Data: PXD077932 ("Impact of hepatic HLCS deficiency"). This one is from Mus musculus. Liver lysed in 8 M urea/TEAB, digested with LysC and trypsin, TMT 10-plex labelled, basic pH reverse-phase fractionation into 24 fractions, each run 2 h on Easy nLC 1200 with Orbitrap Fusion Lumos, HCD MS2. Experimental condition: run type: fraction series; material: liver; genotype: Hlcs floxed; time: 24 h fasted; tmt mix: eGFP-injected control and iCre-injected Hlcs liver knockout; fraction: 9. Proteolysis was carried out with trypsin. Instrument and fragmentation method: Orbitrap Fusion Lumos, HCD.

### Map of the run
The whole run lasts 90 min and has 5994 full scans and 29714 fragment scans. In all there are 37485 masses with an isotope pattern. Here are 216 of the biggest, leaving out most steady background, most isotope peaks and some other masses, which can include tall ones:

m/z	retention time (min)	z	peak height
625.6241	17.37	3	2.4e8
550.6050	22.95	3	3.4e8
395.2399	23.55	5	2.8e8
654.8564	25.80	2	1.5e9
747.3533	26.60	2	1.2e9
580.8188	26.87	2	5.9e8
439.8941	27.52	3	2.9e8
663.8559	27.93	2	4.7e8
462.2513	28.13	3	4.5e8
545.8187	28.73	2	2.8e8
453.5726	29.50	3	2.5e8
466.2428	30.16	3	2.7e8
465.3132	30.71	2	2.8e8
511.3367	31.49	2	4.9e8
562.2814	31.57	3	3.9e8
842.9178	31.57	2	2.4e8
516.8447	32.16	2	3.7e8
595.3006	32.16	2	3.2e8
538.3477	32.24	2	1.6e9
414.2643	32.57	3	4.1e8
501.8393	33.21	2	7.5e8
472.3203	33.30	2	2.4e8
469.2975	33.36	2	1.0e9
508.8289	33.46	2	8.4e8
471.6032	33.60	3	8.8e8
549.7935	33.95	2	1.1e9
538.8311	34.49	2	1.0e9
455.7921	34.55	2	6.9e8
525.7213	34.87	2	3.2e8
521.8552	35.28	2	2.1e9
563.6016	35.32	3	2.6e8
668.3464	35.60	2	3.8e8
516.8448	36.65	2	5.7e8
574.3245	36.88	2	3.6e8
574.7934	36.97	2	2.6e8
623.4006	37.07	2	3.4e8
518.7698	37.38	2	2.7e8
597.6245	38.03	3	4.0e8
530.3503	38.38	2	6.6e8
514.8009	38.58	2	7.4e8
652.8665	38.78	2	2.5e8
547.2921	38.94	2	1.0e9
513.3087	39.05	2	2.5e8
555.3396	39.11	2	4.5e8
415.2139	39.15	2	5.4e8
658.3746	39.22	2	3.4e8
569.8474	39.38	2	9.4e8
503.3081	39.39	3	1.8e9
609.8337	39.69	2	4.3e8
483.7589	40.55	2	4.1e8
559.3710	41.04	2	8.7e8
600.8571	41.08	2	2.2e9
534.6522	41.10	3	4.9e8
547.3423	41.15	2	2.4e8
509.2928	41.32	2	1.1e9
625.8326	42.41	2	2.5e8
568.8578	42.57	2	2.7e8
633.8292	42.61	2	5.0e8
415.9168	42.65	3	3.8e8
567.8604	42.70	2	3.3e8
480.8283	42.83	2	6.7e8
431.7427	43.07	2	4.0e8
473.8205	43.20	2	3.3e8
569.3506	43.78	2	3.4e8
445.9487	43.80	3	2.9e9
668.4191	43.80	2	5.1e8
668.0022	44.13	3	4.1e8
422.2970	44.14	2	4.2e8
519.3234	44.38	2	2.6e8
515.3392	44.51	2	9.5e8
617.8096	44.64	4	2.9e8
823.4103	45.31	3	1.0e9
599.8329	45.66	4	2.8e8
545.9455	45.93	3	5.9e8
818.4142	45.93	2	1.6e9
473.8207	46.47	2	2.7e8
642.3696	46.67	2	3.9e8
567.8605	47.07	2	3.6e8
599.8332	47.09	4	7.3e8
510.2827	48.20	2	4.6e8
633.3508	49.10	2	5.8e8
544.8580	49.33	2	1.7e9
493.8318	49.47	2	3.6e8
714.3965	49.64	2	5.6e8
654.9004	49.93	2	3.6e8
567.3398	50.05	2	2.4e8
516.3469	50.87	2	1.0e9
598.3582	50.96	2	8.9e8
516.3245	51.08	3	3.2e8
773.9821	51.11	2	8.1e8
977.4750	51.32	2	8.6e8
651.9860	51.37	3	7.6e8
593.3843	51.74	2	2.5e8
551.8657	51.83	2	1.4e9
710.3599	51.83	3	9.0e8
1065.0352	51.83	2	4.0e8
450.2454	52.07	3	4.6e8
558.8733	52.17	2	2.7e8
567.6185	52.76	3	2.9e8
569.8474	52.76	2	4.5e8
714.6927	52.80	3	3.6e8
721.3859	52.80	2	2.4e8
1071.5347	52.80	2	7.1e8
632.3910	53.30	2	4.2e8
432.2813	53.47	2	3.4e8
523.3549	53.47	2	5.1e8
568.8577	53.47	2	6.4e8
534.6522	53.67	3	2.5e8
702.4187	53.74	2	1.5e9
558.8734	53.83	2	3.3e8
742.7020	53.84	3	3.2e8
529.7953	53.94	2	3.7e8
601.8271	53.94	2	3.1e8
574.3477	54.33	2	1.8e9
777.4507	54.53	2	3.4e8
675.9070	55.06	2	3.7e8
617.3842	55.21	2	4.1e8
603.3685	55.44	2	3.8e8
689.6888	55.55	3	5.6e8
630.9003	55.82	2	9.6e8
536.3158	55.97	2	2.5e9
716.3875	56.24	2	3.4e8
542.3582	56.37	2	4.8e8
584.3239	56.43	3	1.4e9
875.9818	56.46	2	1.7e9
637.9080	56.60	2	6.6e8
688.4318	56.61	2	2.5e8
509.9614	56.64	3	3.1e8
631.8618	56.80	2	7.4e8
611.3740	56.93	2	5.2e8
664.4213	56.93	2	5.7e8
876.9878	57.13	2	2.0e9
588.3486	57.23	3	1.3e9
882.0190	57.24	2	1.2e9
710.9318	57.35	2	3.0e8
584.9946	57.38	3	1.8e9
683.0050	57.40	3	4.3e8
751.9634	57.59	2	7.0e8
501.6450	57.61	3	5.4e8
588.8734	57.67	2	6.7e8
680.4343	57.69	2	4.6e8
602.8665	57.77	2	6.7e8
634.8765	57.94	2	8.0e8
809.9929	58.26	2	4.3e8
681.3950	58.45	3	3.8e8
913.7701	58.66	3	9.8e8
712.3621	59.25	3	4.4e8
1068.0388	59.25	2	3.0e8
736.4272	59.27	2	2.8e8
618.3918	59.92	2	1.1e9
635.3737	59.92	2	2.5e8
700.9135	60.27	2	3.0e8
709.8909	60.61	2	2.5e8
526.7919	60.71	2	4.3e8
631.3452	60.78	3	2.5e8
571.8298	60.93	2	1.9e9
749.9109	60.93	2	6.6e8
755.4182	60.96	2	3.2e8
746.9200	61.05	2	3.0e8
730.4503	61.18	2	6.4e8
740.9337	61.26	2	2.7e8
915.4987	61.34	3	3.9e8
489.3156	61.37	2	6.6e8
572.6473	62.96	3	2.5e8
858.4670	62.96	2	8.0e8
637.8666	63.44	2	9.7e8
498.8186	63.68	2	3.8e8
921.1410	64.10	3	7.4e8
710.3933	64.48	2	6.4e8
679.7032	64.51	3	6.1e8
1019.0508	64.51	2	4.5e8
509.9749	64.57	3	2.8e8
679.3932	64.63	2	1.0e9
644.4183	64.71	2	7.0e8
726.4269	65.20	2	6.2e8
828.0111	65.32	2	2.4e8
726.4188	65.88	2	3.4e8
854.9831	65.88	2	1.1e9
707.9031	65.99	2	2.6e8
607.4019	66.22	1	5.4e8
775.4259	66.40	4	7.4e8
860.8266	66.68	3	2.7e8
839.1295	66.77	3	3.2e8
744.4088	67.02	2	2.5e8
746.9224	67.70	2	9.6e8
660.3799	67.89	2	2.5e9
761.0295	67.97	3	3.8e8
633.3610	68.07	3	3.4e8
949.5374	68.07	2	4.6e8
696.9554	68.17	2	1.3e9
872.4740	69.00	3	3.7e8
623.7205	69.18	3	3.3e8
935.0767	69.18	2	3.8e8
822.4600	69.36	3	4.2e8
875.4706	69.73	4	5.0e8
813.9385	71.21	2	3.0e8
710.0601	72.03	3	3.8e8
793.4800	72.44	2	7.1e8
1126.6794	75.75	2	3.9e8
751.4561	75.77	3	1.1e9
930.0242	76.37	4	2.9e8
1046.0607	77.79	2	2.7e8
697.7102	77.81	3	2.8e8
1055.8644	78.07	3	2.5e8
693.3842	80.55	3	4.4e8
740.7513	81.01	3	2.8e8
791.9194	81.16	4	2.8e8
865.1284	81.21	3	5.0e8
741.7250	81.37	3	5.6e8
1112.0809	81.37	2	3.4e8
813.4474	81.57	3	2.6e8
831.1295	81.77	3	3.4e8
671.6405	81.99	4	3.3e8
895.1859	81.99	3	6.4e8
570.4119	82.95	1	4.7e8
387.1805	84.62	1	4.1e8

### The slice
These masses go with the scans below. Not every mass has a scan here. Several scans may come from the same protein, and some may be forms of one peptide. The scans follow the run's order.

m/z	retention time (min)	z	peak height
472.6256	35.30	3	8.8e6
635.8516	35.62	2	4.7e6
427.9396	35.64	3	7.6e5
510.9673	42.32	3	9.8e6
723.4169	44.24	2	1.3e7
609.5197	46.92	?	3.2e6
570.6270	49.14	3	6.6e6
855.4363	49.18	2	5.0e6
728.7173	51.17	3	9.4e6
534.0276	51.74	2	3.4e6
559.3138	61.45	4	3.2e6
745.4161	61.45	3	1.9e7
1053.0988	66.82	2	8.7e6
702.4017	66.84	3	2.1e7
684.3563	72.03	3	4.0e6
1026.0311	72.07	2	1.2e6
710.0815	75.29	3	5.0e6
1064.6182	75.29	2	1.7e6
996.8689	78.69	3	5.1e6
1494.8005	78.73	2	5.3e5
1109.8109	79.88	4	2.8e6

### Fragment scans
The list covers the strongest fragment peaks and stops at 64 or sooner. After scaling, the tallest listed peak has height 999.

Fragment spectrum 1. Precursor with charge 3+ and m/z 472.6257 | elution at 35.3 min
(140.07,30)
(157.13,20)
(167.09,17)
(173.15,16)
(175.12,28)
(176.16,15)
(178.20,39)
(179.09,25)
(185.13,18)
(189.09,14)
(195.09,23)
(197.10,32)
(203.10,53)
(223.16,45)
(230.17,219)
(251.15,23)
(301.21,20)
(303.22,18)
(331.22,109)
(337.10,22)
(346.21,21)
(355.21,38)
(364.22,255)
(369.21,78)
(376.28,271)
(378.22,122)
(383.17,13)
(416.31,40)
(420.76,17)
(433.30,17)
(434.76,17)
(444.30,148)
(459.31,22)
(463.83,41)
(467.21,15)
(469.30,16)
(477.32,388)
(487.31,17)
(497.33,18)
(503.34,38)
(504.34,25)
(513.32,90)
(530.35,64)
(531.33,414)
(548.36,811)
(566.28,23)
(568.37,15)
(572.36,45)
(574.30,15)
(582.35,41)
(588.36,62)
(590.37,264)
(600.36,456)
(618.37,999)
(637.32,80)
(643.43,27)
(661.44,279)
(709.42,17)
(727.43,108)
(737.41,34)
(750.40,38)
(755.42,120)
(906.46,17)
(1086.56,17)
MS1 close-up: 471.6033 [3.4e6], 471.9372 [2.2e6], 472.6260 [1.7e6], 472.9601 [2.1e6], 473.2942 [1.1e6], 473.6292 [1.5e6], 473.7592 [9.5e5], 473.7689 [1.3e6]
Shortlist:
1. (tmt)-TISSHLATK(tmt) | firm, 99%
Source protein: Dihydropteridine reductase (Qdpr, Q8BVI4)
Labelled peaks:
y1: 376.28
y2: 477.32
y3: 548.36
y4: 661.44
b1: 331.22
b2: 444.30
b3: 531.33
b4: 618.37
b5: 755.42
b5++: 378.22
b6++: 434.76
y2-H2O: 459.31
y3-H2O: 530.35
y4-H2O: 643.43
b3-H2O: 513.32
b4-H2O: 600.36
b5-H2O: 737.41
b5-H2O++: 369.21
a1: 303.22
a2: 416.31
a3: 503.34
a4: 590.37
a5: 727.43
int(LA-CO): 157.13
int(LA): 185.13
int(HL-CO): 223.16
int(HL): 251.15
tag ion: 230.17

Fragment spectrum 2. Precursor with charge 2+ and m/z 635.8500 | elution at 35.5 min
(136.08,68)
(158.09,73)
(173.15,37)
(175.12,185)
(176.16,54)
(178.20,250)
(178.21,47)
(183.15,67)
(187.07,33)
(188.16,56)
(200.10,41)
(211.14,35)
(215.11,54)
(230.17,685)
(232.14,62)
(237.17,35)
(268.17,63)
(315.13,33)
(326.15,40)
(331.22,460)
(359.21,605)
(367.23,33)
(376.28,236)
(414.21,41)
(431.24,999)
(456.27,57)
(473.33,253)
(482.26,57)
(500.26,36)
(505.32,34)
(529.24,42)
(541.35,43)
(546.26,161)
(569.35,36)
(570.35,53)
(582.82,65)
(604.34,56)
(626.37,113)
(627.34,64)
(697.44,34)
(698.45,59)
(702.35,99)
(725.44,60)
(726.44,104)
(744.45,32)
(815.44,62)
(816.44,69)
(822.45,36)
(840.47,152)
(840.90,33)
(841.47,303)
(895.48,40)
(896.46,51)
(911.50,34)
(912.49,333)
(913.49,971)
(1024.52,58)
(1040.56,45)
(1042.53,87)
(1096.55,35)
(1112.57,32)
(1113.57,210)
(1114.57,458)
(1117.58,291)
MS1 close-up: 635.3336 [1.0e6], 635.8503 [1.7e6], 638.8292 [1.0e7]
Shortlist:
1. (tmt)-EPLGVN(deam)AQGR | firm, 99%
Source protein: Cytoplasmic aconitate hydratase (Aco1, P28271)
Labelled peaks:
y1: 175.12
y2: 232.14
y4: 431.24
y5: 546.26
y7: 702.35
y8: 815.44
y9: 912.49
b1: 359.21
b2: 456.27
b3: 569.35
b4: 626.37
b5: 725.44
b6: 840.47
b7: 911.50
y1-NH3: 158.09
y2-NH3: 215.11
y4-NH3: 414.21
y5-NH3: 529.24
b6-H2O: 822.45
a1: 331.22
a3: 541.35
a5: 697.44
precursor-NH3++: 627.34
int(PL-CO): 183.15
int(N(deam)A): 187.07
int(AQ): 200.10
int(PL): 211.14
int(PLG): 268.17
int(N(deam)AQ): 315.13
int(PLGV): 367.23
int(PLGVN(deam)): 482.26
tag ion: 230.17

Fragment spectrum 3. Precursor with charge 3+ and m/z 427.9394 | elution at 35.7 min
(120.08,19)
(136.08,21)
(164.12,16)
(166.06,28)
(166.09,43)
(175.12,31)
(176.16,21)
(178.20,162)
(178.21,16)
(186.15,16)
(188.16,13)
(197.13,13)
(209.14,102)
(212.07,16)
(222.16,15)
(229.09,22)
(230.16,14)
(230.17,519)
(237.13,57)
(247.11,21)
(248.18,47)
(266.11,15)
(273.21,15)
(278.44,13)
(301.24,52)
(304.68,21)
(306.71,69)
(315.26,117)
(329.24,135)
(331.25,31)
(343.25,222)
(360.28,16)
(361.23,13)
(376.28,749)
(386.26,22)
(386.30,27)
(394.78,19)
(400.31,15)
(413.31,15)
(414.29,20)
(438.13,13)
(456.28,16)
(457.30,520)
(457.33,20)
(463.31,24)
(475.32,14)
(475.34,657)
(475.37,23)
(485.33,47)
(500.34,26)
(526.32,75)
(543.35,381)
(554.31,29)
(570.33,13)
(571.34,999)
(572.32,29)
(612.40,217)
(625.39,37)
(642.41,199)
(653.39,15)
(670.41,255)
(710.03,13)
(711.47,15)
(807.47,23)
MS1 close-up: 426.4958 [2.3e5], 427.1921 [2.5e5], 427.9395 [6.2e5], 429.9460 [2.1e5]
Shortlist:
1. (tmt)-INNVHVK(tmt) | firm, 99%
Source protein: FAD-dependent oxidoreductase domain-containing protein 1 (Foxred1, Q3TQB2)
Labelled peaks:
y1: 376.28
y2: 475.34
y3: 612.40
y3++: 306.71
y4: 711.47
b1: 343.25
b2: 457.30
b3: 571.34
b4: 670.41
b5: 807.47
y2-H2O: 457.33
b3-NH3: 554.31
b4-NH3: 653.39
a1: 315.26
a3: 543.35
a4: 642.41
int(VH-CO): 209.14
int(NN): 229.09
int(VH): 237.13
tag ion: 230.17

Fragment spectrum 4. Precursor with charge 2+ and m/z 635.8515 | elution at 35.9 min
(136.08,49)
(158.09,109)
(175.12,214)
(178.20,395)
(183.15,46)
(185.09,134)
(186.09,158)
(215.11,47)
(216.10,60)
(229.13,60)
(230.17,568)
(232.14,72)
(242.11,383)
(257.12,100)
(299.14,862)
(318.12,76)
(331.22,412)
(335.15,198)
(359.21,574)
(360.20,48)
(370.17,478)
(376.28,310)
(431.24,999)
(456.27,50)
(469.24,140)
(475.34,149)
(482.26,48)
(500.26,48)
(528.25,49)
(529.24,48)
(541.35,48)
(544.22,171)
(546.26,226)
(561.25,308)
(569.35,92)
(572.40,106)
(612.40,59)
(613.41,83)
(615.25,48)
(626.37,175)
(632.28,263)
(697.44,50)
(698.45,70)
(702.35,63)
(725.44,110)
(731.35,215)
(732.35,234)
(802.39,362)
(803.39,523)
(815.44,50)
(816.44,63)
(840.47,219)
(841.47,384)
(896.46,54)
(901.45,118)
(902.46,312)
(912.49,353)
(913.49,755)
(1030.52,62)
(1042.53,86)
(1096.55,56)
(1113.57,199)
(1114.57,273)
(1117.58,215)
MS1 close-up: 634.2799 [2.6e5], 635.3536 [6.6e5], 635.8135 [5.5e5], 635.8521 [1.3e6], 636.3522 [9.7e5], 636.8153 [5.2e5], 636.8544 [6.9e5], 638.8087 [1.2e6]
The same precursor as scan 2 and at about the same time. Shared peaks include scan 2's b6, y1, y2, y4, y5, y7, y8 and y9.
Shortlist:
1. (tmt)-EPLGVN(deam)AQGR | firm, 99%
Source protein: Cytoplasmic aconitate hydratase (Aco1, P28271)
Labelled peaks:
y1: 175.12
y2: 232.14
y3: 360.20
y4: 431.24
y5: 546.26
y7: 702.35
y8: 815.44
y9: 912.49
b1: 359.21
b2: 456.27
b3: 569.35
b4: 626.37
b5: 725.44
b6: 840.47
y1-NH3: 158.09
y2-NH3: 215.11
y5-NH3: 529.24
a1: 331.22
a3: 541.35
a5: 697.44
int(AQG): 257.12
int(PLGVN(deam)): 482.26
tag ion: 230.17

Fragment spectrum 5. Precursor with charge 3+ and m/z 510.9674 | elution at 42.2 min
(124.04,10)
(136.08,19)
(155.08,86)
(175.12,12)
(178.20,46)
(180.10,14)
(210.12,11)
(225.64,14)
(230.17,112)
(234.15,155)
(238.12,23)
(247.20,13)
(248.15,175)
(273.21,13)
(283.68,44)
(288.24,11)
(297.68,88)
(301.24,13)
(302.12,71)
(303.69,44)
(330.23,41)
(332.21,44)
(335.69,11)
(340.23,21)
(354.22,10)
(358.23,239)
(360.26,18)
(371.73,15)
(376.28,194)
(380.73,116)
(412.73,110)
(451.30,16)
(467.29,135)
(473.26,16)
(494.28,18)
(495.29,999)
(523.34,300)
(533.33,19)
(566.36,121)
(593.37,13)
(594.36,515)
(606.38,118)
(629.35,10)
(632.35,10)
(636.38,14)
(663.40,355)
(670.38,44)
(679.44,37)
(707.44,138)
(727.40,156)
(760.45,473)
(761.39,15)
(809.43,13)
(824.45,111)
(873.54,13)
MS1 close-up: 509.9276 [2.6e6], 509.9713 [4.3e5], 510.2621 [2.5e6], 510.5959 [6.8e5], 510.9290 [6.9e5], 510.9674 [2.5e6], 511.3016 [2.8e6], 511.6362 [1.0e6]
Shortlist:
1. (tmt)-QHVIPGM(ox)FK(tmt) | firm, 99%
Source protein: Cytoplasmic aconitate hydratase (Aco1, P28271)
Labelled peaks:
y1: 376.28
y2: 523.34
y3: 670.38
y3++: 335.69
y4: 727.40
y5: 824.45
y5++: 412.73
b1: 358.23
b2: 495.29
b2++: 248.15
b3: 594.36
b3++: 297.68
b4: 707.44
b4++: 354.22
y3-CH4SO: 606.38
y3-CH4SO++: 303.69
y4-CH4SO: 663.40
y5-CH4SO: 760.45
y5-CH4SO++: 380.73
y6-CH4SO: 873.54
a1: 330.23
a2: 467.29
a3: 566.36
a4: 679.44
int(PG): 155.08
int(PGM(ox)): 302.12
tag ion: 230.17

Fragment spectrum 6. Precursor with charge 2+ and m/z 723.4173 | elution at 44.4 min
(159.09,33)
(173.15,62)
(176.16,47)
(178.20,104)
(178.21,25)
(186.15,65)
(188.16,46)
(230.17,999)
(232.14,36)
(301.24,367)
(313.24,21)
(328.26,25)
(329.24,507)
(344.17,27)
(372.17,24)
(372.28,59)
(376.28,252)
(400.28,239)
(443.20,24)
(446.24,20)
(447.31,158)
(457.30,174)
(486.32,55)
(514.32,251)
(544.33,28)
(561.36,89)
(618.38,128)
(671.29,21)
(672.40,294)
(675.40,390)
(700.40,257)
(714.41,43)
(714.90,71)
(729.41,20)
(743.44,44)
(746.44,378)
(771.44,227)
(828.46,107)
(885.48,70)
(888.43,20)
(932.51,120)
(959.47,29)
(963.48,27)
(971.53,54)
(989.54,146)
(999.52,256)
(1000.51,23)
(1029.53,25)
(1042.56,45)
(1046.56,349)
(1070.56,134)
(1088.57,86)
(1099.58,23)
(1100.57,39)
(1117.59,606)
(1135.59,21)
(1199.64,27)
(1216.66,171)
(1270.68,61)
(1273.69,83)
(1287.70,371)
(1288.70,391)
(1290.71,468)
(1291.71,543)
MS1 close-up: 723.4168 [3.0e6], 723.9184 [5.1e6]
Shortlist:
1. (tmt)-VAGGWAGGNAK(tmt) | firm, 99%
Source protein: Dihydropteridine reductase (Qdpr, Q8BVI4)
Labelled peaks:
y1: 376.28
y2: 447.31
y3: 561.36
y4: 618.38
y5: 675.40
y6: 746.44
y7: 932.51
y8: 989.54
y9: 1046.56
y10: 1117.59
b1: 329.24
b2: 400.28
b3: 457.30
b4: 514.32
b5: 700.40
b6: 771.44
b7: 828.46
b8: 885.48
b9: 999.52
b10: 1070.56
y3-NH3: 544.33
y6-NH3: 729.41
y9-NH3: 1029.53
y10-NH3: 1100.57
a1: 301.24
a2: 372.28
a4: 486.32
a5: 672.40
a6: 743.44
a9: 971.53
a10: 1042.56
precursor-H2O++: 714.41
precursor-NH3++: 714.90
int(AGGW): 372.17
W immonium: 159.09
tag ion: 230.17

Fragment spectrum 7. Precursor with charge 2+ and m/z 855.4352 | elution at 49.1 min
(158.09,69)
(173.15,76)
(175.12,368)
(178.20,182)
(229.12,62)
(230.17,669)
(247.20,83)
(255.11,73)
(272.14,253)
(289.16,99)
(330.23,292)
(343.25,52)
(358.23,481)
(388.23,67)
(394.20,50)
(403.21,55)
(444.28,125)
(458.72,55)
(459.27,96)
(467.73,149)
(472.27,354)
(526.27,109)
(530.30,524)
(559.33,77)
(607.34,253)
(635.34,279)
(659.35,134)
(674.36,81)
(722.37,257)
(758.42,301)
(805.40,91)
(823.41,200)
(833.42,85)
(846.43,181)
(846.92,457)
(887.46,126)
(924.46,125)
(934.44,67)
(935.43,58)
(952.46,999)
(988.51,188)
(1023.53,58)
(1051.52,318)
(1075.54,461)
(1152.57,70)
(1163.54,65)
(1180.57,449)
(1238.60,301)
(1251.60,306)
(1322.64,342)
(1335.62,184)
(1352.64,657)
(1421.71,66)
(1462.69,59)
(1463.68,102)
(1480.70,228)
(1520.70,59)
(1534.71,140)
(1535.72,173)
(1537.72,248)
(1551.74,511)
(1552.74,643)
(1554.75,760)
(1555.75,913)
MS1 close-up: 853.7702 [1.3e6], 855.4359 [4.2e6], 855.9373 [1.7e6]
Shortlist:
1. (tmt)-QNYSTEVEAAVNR | firm, 99%
Source protein: Ferritin light chain 1 (Ftl1, P29391)
Labelled peaks:
y1: 175.12
y2: 289.16
y3: 388.23
y4: 459.27
y5: 530.30
y6: 659.35
y7: 758.42
y8: 887.46
y9: 988.51
y10: 1075.54
y11: 1238.60
y12: 1352.64
b1: 358.23
b2: 472.27
b3: 635.34
b4: 722.37
b5: 823.41
b6: 952.46
b7: 1051.52
b8: 1180.57
b9: 1251.60
b10: 1322.64
b11: 1421.71
y1-NH3: 158.09
y2-NH3: 272.14
y12-NH3: 1335.62
b5-H2O: 805.40
b6-H2O: 934.44
b6-NH3: 935.43
b8-NH3: 1163.54
a1: 330.23
a2: 444.28
a3: 607.34
a6: 924.46
a7: 1023.53
a8: 1152.57
precursor-H2O++: 846.43
precursor-NH3++: 846.92
int(EV): 229.12
tag ion: 230.17

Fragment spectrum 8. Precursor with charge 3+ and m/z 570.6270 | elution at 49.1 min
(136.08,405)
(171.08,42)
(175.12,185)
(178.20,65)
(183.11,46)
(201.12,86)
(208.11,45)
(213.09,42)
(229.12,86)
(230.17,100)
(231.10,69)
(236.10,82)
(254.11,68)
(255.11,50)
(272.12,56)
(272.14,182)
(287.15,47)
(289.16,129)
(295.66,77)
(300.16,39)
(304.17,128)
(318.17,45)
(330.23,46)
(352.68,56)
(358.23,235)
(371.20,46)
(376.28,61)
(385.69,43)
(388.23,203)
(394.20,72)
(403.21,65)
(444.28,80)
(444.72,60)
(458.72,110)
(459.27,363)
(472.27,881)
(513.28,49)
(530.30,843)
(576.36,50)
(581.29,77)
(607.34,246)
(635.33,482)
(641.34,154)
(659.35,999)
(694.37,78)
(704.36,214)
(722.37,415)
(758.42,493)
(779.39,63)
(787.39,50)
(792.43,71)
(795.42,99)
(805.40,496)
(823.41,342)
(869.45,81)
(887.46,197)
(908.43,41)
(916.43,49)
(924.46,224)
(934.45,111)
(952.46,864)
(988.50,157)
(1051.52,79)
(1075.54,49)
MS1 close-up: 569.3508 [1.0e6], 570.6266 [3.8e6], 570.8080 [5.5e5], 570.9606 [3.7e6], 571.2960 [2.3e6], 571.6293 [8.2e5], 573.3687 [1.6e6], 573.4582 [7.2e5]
Same neutral mass as scan 7, at another charge and at about the same time. The peaks in common include that scan's y3, y4, y5, y6, y7, y8, y9 and y10.
Shortlist:
1. (tmt)-QNYSTEVEAAVNR | firm, 99%
Source protein: Ferritin light chain 1 (Ftl1, P29391)
Labelled peaks:
y1: 175.12
y2: 289.16
y3: 388.23
y4: 459.27
y5: 530.30
y6: 659.35
y7: 758.42
y8: 887.46
y9: 988.50
y10: 1075.54
b1: 358.23
b2: 472.27
b3: 635.33
b4: 722.37
b5: 823.41
b6: 952.46
b7: 1051.52
y2-NH3: 272.14
y3-NH3: 371.20
y5-NH3: 513.28
y6-H2O: 641.34
y8-H2O: 869.45
b4-H2O: 704.36
b5-H2O: 805.40
b6-H2O: 934.45
a1: 330.23
a2: 444.28
a3: 607.34
a4: 694.37
a5: 795.42
a6: 924.46
int(EV-CO): 201.12
int(TE-H2O): 213.09
int(EV): 229.12
int(TE): 231.10
int(EAA-H2O): 254.11
int(EAA): 272.12
int(VEA): 300.16
Y immonium: 136.08
tag ion: 230.17

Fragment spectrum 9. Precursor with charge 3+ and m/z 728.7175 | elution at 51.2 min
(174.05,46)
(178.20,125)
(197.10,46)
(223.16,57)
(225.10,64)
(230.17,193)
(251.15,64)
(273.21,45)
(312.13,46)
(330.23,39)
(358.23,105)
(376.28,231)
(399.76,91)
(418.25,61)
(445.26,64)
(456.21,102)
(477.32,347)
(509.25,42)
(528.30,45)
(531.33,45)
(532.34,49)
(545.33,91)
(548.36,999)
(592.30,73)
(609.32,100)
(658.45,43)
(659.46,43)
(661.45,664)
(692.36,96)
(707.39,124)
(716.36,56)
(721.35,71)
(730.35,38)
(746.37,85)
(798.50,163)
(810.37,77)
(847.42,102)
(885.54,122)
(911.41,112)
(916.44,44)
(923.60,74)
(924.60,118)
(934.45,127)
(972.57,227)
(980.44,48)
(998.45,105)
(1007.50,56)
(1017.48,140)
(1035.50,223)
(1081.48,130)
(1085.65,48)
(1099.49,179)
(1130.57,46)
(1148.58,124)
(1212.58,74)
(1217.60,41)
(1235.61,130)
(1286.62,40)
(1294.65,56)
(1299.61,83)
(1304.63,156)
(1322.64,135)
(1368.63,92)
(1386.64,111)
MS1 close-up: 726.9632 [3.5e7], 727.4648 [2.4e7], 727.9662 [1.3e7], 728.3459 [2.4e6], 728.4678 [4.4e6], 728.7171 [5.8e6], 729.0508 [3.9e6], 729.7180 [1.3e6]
Compared with scan 1, the neutral mass is about 768.28 Da heavier. Recurring here: that scan's y1, y2, y3 and y4. Shifted by that mass: scan 1's b1 to 1099.49 (b7 here), b2 to 1212.58 (b8 here), b3 to 1299.61 (b9 here), b4 to 1386.64 (b10 here).
Shortlist:
1. (tmt)-QSM(ox)W(diox)TSTISSHLATK(tmt) | good, 90%
Source protein: Dihydropteridine reductase (Qdpr, Q8BVI4)
Labelled peaks:
y1: 376.28
y2: 477.32
y3: 548.36
y4: 661.45
y5: 798.50
y5++: 399.76
y6: 885.54
y7: 972.57
y8: 1085.65
b1: 358.23
b2: 445.26
b3: 592.30
b4: 810.37
b5: 911.41
b6: 998.45
b7: 1099.49
b8: 1212.58
b9: 1299.61
b10: 1386.64
y3-NH3: 531.33
b3-CH4SO: 528.30
b4-CH4SO: 746.37
b5-CH4SO: 847.42
b6-CH4SO: 934.45
b6-H2O: 980.44
b7-CH4SO: 1035.50
b7-H2O: 1081.48
b8-CH4SO: 1148.58
b9-CH4SO: 1235.61
b10-CH4SO: 1322.64
b10-H2O: 1368.63
a1: 330.23
precursor-CH4SO+++: 707.39
int(SH-CO): 197.10
int(HL-CO): 223.16
int(SH): 225.10
int(HL): 251.15
int(SSH): 312.13
tag ion: 230.17

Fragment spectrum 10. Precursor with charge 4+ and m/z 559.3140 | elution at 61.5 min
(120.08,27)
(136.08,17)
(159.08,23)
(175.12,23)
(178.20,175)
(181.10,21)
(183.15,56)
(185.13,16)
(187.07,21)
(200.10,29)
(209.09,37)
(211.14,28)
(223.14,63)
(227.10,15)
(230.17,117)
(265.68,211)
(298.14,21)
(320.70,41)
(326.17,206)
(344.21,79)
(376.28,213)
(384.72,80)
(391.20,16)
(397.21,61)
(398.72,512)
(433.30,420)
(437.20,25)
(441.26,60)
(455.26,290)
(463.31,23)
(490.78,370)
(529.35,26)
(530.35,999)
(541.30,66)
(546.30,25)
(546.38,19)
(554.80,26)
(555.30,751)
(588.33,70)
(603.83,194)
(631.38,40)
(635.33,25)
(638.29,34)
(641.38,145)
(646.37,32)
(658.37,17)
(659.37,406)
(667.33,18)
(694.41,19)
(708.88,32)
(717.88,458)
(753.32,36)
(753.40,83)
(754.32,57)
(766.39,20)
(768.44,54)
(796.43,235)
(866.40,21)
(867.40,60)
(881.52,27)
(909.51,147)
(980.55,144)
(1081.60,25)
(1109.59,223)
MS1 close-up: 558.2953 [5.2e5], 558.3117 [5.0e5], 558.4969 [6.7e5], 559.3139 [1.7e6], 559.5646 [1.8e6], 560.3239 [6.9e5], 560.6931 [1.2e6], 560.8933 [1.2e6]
Shortlist:
1. (tmt)-NPFAHLAEPLDAAQPGK(tmt) | firm, 99%
Source protein: Cytoplasmic aconitate hydratase (Aco1, P28271)
Labelled peaks:
y1: 376.28
y2: 433.30
y3: 530.35
y3++: 265.68
b1: 344.21
b2: 441.26
b3: 588.33
b4: 659.37
b5: 796.43
b5++: 398.72
b6: 909.51
b6++: 455.26
b7: 980.55
b7++: 490.78
b8: 1109.59
b8++: 555.30
b9++: 603.83
b11++: 717.88
b12++: 753.40
y4-NH3: 641.38
b8-H2O++: 546.30
b11-H2O++: 708.88
a4: 631.38
a5: 768.44
a6: 881.52
a8: 1081.60
int(DA-CO): 159.08
int(PL-CO): 183.15
int(LA): 185.13
int(DA): 187.07
int(AQ): 200.10
int(EP-H2O): 209.09
int(PL): 211.14
int(EP): 227.10
int(AEP): 298.14
int(PLD): 326.17
int(PLDA): 397.21
F immonium: 120.08
tag ion: 230.17

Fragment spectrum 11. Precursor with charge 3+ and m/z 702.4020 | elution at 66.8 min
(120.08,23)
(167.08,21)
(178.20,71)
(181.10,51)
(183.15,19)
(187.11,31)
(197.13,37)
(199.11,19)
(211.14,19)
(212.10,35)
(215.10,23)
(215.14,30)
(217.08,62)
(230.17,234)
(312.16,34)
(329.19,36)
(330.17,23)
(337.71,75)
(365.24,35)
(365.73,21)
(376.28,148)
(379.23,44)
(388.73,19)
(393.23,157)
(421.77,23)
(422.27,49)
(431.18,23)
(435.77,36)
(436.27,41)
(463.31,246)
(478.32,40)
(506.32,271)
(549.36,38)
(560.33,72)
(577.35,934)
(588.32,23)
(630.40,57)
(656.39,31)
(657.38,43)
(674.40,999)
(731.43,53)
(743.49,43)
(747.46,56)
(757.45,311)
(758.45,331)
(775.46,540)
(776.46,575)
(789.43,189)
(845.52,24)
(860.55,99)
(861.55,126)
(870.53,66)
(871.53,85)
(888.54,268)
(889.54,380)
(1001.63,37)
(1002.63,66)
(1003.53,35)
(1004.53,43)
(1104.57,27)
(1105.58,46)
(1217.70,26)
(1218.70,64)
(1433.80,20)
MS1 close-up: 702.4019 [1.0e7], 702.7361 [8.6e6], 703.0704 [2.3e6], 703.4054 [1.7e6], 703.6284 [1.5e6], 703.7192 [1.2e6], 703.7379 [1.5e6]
Shortlist:
1. (tmt)-YLAPTILTDVDPNSK(tmt) | firm, 99%
Source protein: Aldehyde dehydrogenase family 3 member A2 (Aldh3a2, P47740)
Labelled peaks:
y1: 376.28
y2: 463.31
y4++: 337.71
y5: 789.43
y7: 1003.53
y8: 1104.57
b1: 393.23
b2: 506.32
b3: 577.35
b4: 674.40
b5: 775.46
b6: 888.54
b7: 1001.63
b9: 1217.70
y3-NH3: 560.33
y4-NH3: 657.38
y4-NH3++: 329.19
b4-H2O: 656.39
b5-H2O: 757.45
b6-H2O: 870.53
a1: 365.24
a2: 478.32
a3: 549.36
a5: 747.46
a6: 860.55
int(PT-H2O): 181.10
int(DV-CO): 187.11
int(TI-H2O): 197.13
int(PT): 199.11
int(PN): 212.10
int(DV): 215.10
int(TI): 215.14
int(TD): 217.08
int(VDP): 312.16
int(LTD): 330.17
int(TDVD): 431.18
tag ion: 230.17
y7 M+1: 1004.53

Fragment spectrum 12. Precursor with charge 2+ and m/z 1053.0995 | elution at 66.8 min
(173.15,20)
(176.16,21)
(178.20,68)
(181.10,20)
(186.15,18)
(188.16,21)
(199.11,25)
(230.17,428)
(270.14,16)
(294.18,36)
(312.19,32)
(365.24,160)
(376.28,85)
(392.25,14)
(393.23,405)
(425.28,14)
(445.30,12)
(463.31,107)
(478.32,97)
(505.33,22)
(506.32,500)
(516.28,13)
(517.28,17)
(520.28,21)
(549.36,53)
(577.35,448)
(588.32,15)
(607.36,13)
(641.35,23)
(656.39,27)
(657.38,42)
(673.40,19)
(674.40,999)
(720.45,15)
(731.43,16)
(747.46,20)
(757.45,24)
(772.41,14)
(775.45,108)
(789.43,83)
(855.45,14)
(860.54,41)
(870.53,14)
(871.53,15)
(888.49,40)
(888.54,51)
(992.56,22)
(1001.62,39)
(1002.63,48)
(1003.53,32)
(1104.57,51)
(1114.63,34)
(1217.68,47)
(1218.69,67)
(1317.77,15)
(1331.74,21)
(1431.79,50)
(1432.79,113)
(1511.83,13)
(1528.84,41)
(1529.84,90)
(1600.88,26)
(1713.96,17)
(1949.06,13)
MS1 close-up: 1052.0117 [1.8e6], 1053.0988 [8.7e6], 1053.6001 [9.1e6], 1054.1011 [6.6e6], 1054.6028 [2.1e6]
Same neutral mass as scan 11, in a different charge state and at about the same time. Shared peaks include that scan's b5, b6, b7, y1, y2, y5, y7 and y8.
Shortlist:
1. (tmt)-YLAPTILTDVDPNSK(tmt) | firm, 99%
Source protein: Aldehyde dehydrogenase family 3 member A2 (Aldh3a2, P47740)
Labelled peaks:
y1: 376.28
y2: 463.31
y5: 789.43
y6: 888.49
y7: 1003.53
y8: 1104.57
b1: 393.23
b2: 506.32
b3: 577.35
b4: 674.40
b5: 775.45
b6: 888.54
b7: 1001.62
b11: 1431.79
b12: 1528.84
y2-H2O: 445.30
y4-NH3: 657.38
y5-NH3: 772.41
b4-H2O: 656.39
b5-H2O: 757.45
b6-H2O: 870.53
a1: 365.24
a2: 478.32
a3: 549.36
a5: 747.46
a6: 860.54
int(PT-H2O): 181.10
int(PT): 199.11
int(APT): 270.14
int(PTI-H2O): 294.18
int(PTI): 312.19
int(PTIL): 425.28
int(PTILTD): 641.35
tag ion: 230.17
b6-H2O M+1: 871.53
b7 M+1: 1002.63

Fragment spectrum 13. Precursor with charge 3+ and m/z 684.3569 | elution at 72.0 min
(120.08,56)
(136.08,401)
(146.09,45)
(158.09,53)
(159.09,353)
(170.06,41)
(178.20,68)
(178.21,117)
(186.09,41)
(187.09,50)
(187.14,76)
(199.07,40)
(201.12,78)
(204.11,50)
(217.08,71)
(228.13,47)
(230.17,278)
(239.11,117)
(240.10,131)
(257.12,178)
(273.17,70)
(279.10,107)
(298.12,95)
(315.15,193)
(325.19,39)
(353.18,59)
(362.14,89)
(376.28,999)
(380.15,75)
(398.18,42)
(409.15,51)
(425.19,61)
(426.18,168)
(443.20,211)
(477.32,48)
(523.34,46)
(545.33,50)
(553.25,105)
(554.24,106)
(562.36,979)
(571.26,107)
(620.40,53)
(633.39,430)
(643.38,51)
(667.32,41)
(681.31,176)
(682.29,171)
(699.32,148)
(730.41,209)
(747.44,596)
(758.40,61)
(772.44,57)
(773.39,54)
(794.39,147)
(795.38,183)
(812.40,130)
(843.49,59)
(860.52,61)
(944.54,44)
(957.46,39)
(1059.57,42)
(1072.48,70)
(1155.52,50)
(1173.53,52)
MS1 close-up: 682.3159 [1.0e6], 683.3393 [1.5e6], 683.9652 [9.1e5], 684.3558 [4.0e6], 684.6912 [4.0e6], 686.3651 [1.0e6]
Shortlist:
1. QQWQQLYDTLNAWK(tmt) | firm, 99%
Source protein: Eukaryotic translation initiation factor 3 subunit M (Eif3m, Q99JX4)
Labelled peaks:
y1: 376.28
y2: 562.36
y3: 633.39
y4: 747.44
y5: 860.52
b2: 257.12
b3: 443.20
b4: 571.26
b5: 699.32
b6: 812.40
y2-NH3: 545.33
y2-NH3++: 273.17
y4-NH3: 730.41
y5-NH3: 843.49
y6-NH3: 944.54
y7-NH3: 1059.57
b2-H2O: 239.11
b2-NH3: 240.10
b3-H2O: 425.19
b3-NH3: 426.18
b4-H2O: 553.25
b4-NH3: 554.24
b5-H2O: 681.31
b5-NH3: 682.29
b6-H2O: 794.39
b6-NH3: 795.38
b7-H2O: 957.46
b8-H2O: 1072.48
b9-H2O: 1173.53
int(NA-CO): 158.09
int(NA): 186.09
int(DT-H2O): 199.07
int(DT): 217.08
int(LN): 228.13
int(YD): 279.10
int(QW): 315.15
int(YDT-H2O): 362.14
int(YDT): 380.15
Y immonium: 136.08
W immonium: 159.09
tag ion: 230.17

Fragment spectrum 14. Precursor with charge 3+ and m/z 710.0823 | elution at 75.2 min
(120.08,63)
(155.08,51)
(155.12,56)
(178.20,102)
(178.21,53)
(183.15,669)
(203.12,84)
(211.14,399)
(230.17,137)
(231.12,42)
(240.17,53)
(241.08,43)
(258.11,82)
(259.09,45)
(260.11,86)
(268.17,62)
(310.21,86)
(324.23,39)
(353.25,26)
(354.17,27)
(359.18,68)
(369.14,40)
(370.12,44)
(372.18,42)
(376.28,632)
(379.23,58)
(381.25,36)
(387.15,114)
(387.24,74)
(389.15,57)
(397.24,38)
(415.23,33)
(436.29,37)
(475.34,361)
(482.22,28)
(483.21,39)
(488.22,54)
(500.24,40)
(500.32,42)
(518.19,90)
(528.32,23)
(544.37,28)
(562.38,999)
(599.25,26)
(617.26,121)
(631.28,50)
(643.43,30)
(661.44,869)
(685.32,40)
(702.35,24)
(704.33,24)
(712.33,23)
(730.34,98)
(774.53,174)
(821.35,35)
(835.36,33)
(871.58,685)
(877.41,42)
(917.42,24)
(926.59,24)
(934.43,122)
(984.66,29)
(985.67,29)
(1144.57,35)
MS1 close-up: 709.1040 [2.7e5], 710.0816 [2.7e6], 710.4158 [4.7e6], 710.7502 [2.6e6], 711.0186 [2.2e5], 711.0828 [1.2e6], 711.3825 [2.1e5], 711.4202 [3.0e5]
Shortlist:
1. VMQEEIFGPILPIVSVK(tmt) | firm, 99%
Source protein: Aldehyde dehydrogenase family 3 member A2 (Aldh3a2, P47740)
Labelled peaks:
y1: 376.28
y2: 475.34
y3: 562.38
y4: 661.44
y5: 774.53
y6: 871.58
y6++: 436.29
y7: 984.66
b2: 231.12
b3: 359.18
b4: 488.22
b5: 617.26
b6: 730.34
b7: 877.41
b8: 934.43
b10: 1144.57
y3-H2O: 544.37
y4-H2O: 643.43
b5-H2O: 599.25
b6-H2O: 712.33
a2: 203.12
a6: 702.35
int(GP): 155.08
int(PI-CO): 183.15
int(PI): 211.14
int(EE-H2O): 241.08
int(QE): 258.11
int(EE): 259.09
int(MQ): 260.11
int(GPI): 268.17
int(PIV): 310.21
int(PIL): 324.23
int(EEI-H2O): 354.17
int(QEE-H2O): 369.14
int(EEI): 372.18
int(GPIL): 381.25
int(QEE): 387.15
int(MQE): 389.15
int(PIVS): 397.24
int(IFGP): 415.23
int(QEEI): 500.24
int(MQEE): 518.19
F immonium: 120.08
tag ion: 230.17
y7 M+1: 985.67

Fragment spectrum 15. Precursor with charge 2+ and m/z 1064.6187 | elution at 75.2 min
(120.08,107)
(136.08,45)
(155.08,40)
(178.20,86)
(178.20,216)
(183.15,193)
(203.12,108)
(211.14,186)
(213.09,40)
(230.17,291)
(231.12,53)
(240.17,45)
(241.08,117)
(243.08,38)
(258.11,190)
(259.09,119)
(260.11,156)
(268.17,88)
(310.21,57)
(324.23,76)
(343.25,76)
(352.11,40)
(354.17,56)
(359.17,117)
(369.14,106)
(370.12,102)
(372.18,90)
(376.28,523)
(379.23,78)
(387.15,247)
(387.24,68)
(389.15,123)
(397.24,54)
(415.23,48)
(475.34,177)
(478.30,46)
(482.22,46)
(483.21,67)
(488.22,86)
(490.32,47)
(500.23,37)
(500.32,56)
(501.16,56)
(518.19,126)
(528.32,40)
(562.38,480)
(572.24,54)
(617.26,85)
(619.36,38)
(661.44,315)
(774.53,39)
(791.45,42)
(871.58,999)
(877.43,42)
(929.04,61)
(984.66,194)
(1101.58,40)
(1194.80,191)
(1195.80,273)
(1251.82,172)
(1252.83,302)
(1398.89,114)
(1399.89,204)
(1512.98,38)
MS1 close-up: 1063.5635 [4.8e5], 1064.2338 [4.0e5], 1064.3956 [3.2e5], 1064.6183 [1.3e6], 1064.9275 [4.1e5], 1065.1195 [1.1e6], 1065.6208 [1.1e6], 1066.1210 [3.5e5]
Same neutral mass as scan 14, in a different charge state and at about the same time. Shared peaks include scan 14's b5, y1, y2, y3, y4, y5, y6 and y7.
Shortlist:
1. VMQEEIFGPILPIVSVK(tmt) | firm, 99%
Source protein: Aldehyde dehydrogenase family 3 member A2 (Aldh3a2, P47740)
Labelled peaks:
y1: 376.28
y2: 475.34
y3: 562.38
y4: 661.44
y5: 774.53
y6: 871.58
y7: 984.66
y9: 1194.80
y10: 1251.82
y11: 1398.89
b2: 231.12
b3: 359.17
b4: 488.22
b5: 617.26
a2: 203.12
int(GP): 155.08
int(PI-CO): 183.15
int(PI): 211.14
int(EE-H2O): 241.08
int(QE): 258.11
int(EE): 259.09
int(MQ): 260.11
int(GPI): 268.17
int(PIV): 310.21
int(PIL): 324.23
int(EEI-H2O): 354.17
int(QEE-H2O): 369.14
int(EEI): 372.18
int(QEE): 387.15
int(MQE): 389.15
int(PIVS): 397.24
int(IFGP): 415.23
int(QEEI): 500.23
int(MQEE): 518.19
F immonium: 120.08
tag ion: 230.17
y9 M+1: 1195.80

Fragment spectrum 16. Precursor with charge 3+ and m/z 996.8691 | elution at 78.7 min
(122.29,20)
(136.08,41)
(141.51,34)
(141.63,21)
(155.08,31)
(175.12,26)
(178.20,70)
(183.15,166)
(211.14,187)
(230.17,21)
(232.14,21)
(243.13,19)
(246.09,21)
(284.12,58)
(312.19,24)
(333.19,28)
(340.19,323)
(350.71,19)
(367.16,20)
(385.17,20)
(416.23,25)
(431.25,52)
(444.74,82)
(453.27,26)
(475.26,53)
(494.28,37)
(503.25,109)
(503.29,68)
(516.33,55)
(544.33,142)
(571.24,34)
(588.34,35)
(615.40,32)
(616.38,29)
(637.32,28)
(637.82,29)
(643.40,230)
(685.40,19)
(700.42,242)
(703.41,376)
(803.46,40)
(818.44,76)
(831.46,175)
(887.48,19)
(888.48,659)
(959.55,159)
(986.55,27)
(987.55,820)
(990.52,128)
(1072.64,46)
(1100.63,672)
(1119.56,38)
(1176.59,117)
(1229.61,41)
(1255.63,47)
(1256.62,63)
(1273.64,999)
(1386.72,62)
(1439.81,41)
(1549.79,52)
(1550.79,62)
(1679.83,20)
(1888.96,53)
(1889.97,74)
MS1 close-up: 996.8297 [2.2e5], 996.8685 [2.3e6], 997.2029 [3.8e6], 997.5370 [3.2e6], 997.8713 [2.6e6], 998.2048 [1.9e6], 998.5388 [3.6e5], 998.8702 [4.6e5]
Shortlist:
1. (tmt)-SNLVGMGVIPLEYLPGETADSLGLTGR | firm, 99%
Source protein: Cytoplasmic aconitate hydratase (Aco1, P28271)
Labelled peaks:
y1: 175.12
y2: 232.14
y3: 333.19
y5: 503.29
y6: 616.38
y7: 703.41
y8: 818.44
y10: 990.52
y11: 1119.56
y12: 1176.59
y13: 1273.64
y13++: 637.32
y14: 1386.72
y15: 1549.79
y18: 1888.96
b2: 431.25
b3: 544.33
b4: 643.40
b5: 700.42
b6: 831.46
b7: 888.48
b8: 987.55
b9: 1100.63
b12: 1439.81
y7-H2O: 685.40
y13-H2O: 1255.63
y13-NH3: 1256.62
a3: 516.33
a4: 615.40
a6: 803.46
a8: 959.55
a9: 1072.64
int(PG): 155.08
int(IP-CO): 183.15
int(IP): 211.14
int(LE): 243.13
int(GMG): 246.09
int(PGE): 284.12
int(PLE): 340.19
int(PGET): 385.17
int(IPLE): 453.27
int(PLEY): 503.25
int(PGETAD): 571.24
Y immonium: 136.08
tag ion: 230.17
y13++ M+1: 637.82
y15 M+1: 1550.79
y18 M+1: 1889.97

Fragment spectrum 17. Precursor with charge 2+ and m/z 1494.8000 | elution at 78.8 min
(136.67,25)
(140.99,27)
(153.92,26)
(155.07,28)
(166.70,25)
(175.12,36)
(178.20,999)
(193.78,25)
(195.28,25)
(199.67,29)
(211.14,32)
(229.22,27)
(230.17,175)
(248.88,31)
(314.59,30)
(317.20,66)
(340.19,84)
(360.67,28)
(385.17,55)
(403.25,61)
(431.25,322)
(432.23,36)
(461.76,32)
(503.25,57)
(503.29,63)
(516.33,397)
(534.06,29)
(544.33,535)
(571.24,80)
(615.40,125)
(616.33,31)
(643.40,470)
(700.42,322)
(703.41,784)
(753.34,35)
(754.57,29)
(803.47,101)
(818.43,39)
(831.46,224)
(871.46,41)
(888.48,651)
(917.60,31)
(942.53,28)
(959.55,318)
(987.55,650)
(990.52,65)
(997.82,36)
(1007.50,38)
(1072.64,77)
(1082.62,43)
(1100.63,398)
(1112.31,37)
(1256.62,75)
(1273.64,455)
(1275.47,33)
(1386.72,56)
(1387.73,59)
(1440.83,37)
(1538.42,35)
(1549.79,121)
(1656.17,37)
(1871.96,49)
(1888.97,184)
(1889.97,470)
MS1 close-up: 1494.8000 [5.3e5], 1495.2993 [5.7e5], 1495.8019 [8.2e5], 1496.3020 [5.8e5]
The same neutral mass as scan 16, at another charge and at about the same time. Shared peaks include scan 16's y5, y7, y8, y10, y13, y14, y15 and y18.
Shortlist:
1. (tmt)-SNLVGMGVIPLEYLPGETADSLGLTGR | firm, 99%
Source protein: Cytoplasmic aconitate hydratase (Aco1, P28271)
Labelled peaks:
y1: 175.12
y5: 503.29
y7: 703.41
y8: 818.43
y10: 990.52
y13: 1273.64
y14: 1386.72
y15: 1549.79
y18: 1888.97
b1: 317.20
b2: 431.25
b3: 544.33
b4: 643.40
b5: 700.42
b6: 831.46
b7: 888.48
b8: 987.55
b9: 1100.63
y13-NH3: 1256.62
b7-NH3: 871.46
b9-H2O: 1082.62
a2: 403.25
a3: 516.33
a4: 615.40
a6: 803.47
a8: 959.55
a9: 1072.64
int(IP): 211.14
int(PLE): 340.19
int(PGET): 385.17
int(PLEY): 503.25
int(PGETAD): 571.24
int(PLEYL): 616.33
tag ion: 230.17
y14 M+1: 1387.73

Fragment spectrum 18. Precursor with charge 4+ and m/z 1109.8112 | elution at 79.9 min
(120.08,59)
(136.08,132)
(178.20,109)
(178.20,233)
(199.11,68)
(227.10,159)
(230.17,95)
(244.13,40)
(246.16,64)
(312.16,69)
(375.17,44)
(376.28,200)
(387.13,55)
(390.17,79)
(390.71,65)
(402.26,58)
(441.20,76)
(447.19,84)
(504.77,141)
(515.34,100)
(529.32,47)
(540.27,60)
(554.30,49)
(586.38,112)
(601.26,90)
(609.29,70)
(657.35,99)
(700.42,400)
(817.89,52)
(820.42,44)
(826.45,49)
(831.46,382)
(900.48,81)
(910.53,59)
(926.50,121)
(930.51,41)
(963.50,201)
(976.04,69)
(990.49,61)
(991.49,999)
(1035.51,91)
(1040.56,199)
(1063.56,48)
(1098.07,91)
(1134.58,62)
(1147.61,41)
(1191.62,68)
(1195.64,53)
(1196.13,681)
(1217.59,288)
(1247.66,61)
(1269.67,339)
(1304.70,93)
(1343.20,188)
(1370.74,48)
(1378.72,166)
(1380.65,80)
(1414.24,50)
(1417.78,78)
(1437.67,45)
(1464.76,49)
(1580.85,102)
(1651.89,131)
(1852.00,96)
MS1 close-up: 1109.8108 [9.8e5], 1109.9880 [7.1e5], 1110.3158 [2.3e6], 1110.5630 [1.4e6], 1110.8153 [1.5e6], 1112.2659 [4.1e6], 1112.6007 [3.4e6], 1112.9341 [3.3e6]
Shortlist:
1. (tmt)-ATIANMC(cam)PEYGATAAFFPVDEVSIAYLLQTGREEDK(tmt) | firm, 99%
Source protein: Cytoplasmic aconitate hydratase (Aco1, P28271)
Labelled peaks:
y1: 376.28
y2++: 246.16
y7: 1063.56
y8: 1191.62
y9: 1304.70
y10: 1417.78
y11: 1580.85
y12: 1651.89
y12++: 826.45
y14: 1852.00
y14++: 926.50
y15++: 976.04
y16++: 1040.56
y17++: 1098.07
y18++: 1147.61
y19++: 1196.13
y20++: 1269.67
y21++: 1343.20
y22++: 1378.72
y23++: 1414.24
y24++: 1464.76
b2: 402.26
b3: 515.34
b4: 586.38
b5: 700.42
b6: 831.46
b7: 991.49
b9: 1217.59
b10: 1380.65
b11: 1437.67
a7: 963.50
int(PE-CO): 199.11
int(PE): 227.10
int(ATA): 244.13
int(PVD): 312.16
int(C(cam)PE): 387.13
int(PEY): 390.17
int(PVDE): 441.20
int(PEYG): 447.19
int(PVDEV): 540.27
F immonium: 120.08
Y immonium: 136.08
tag ion: 230.17

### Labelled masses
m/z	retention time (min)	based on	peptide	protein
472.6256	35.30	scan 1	(tmt)-TISSHLATK(tmt)	Qdpr
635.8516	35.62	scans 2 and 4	(tmt)-EPLGVN(deam)AQGR	Aco1
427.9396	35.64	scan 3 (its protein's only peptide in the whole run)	(tmt)-INNVHVK(tmt)	Foxred1 (rests on one peptide)
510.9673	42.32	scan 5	(tmt)-QHVIPGM(ox)FK(tmt)	Aco1
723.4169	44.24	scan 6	(tmt)-VAGGWAGGNAK(tmt)	Qdpr
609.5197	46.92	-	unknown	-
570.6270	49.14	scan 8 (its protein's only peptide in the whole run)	(tmt)-QNYSTEVEAAVNR	Ftl1 (rests on one peptide)
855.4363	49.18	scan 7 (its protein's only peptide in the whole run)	(tmt)-QNYSTEVEAAVNR	Ftl1 (rests on one peptide)
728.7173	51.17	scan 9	(tmt)-QSM(ox)W(diox)TSTISSHLATK(tmt)	Qdpr
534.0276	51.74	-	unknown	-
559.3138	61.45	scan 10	(tmt)-NPFAHLAEPLDAAQPGK(tmt)	Aco1
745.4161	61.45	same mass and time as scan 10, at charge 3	(tmt)-NPFAHLAEPLDAAQPGK(tmt)	Aco1
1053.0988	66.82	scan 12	(tmt)-YLAPTILTDVDPNSK(tmt)	Aldh3a2
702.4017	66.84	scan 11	(tmt)-YLAPTILTDVDPNSK(tmt)	Aldh3a2
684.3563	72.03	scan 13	QQWQQLYDTLNAWK(tmt)	Eif3m
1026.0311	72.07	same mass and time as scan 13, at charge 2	QQWQQLYDTLNAWK(tmt)	Eif3m
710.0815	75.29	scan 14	VMQEEIFGPILPIVSVK(tmt)	Aldh3a2
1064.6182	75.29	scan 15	VMQEEIFGPILPIVSVK(tmt)	Aldh3a2
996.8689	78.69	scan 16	(tmt)-SNLVGMGVIPLEYLPGETADSLGLTGR	Aco1
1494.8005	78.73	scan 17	(tmt)-SNLVGMGVIPLEYLPGETADSLGLTGR	Aco1
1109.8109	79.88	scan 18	(tmt)-ATIANMC(cam)PEYGATAAFFPVDEVSIAYLLQTGREEDK(tmt)	Aco1

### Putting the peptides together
- Scans 1, 6 and 9: 3 peptides of Dihydropteridine reductase (Qdpr, Q8BVI4). These scans cover residues 83-93 and 107-121 of its 241 residues.
- Scans 2, 4, 5, 10, 16, 17 and 18: 5 peptides of Cytoplasmic aconitate hydratase (Aco1, P28271). These scans cover residues 3-19, 294-329, 573-582, 602-610 and 806-832 of its 889 residues.
- Scans 11, 12, 14 and 15: 2 peptides of Aldehyde dehydrogenase family 3 member A2 (Aldh3a2, P47740). These scans cover residues 312-343 of its 484 residues.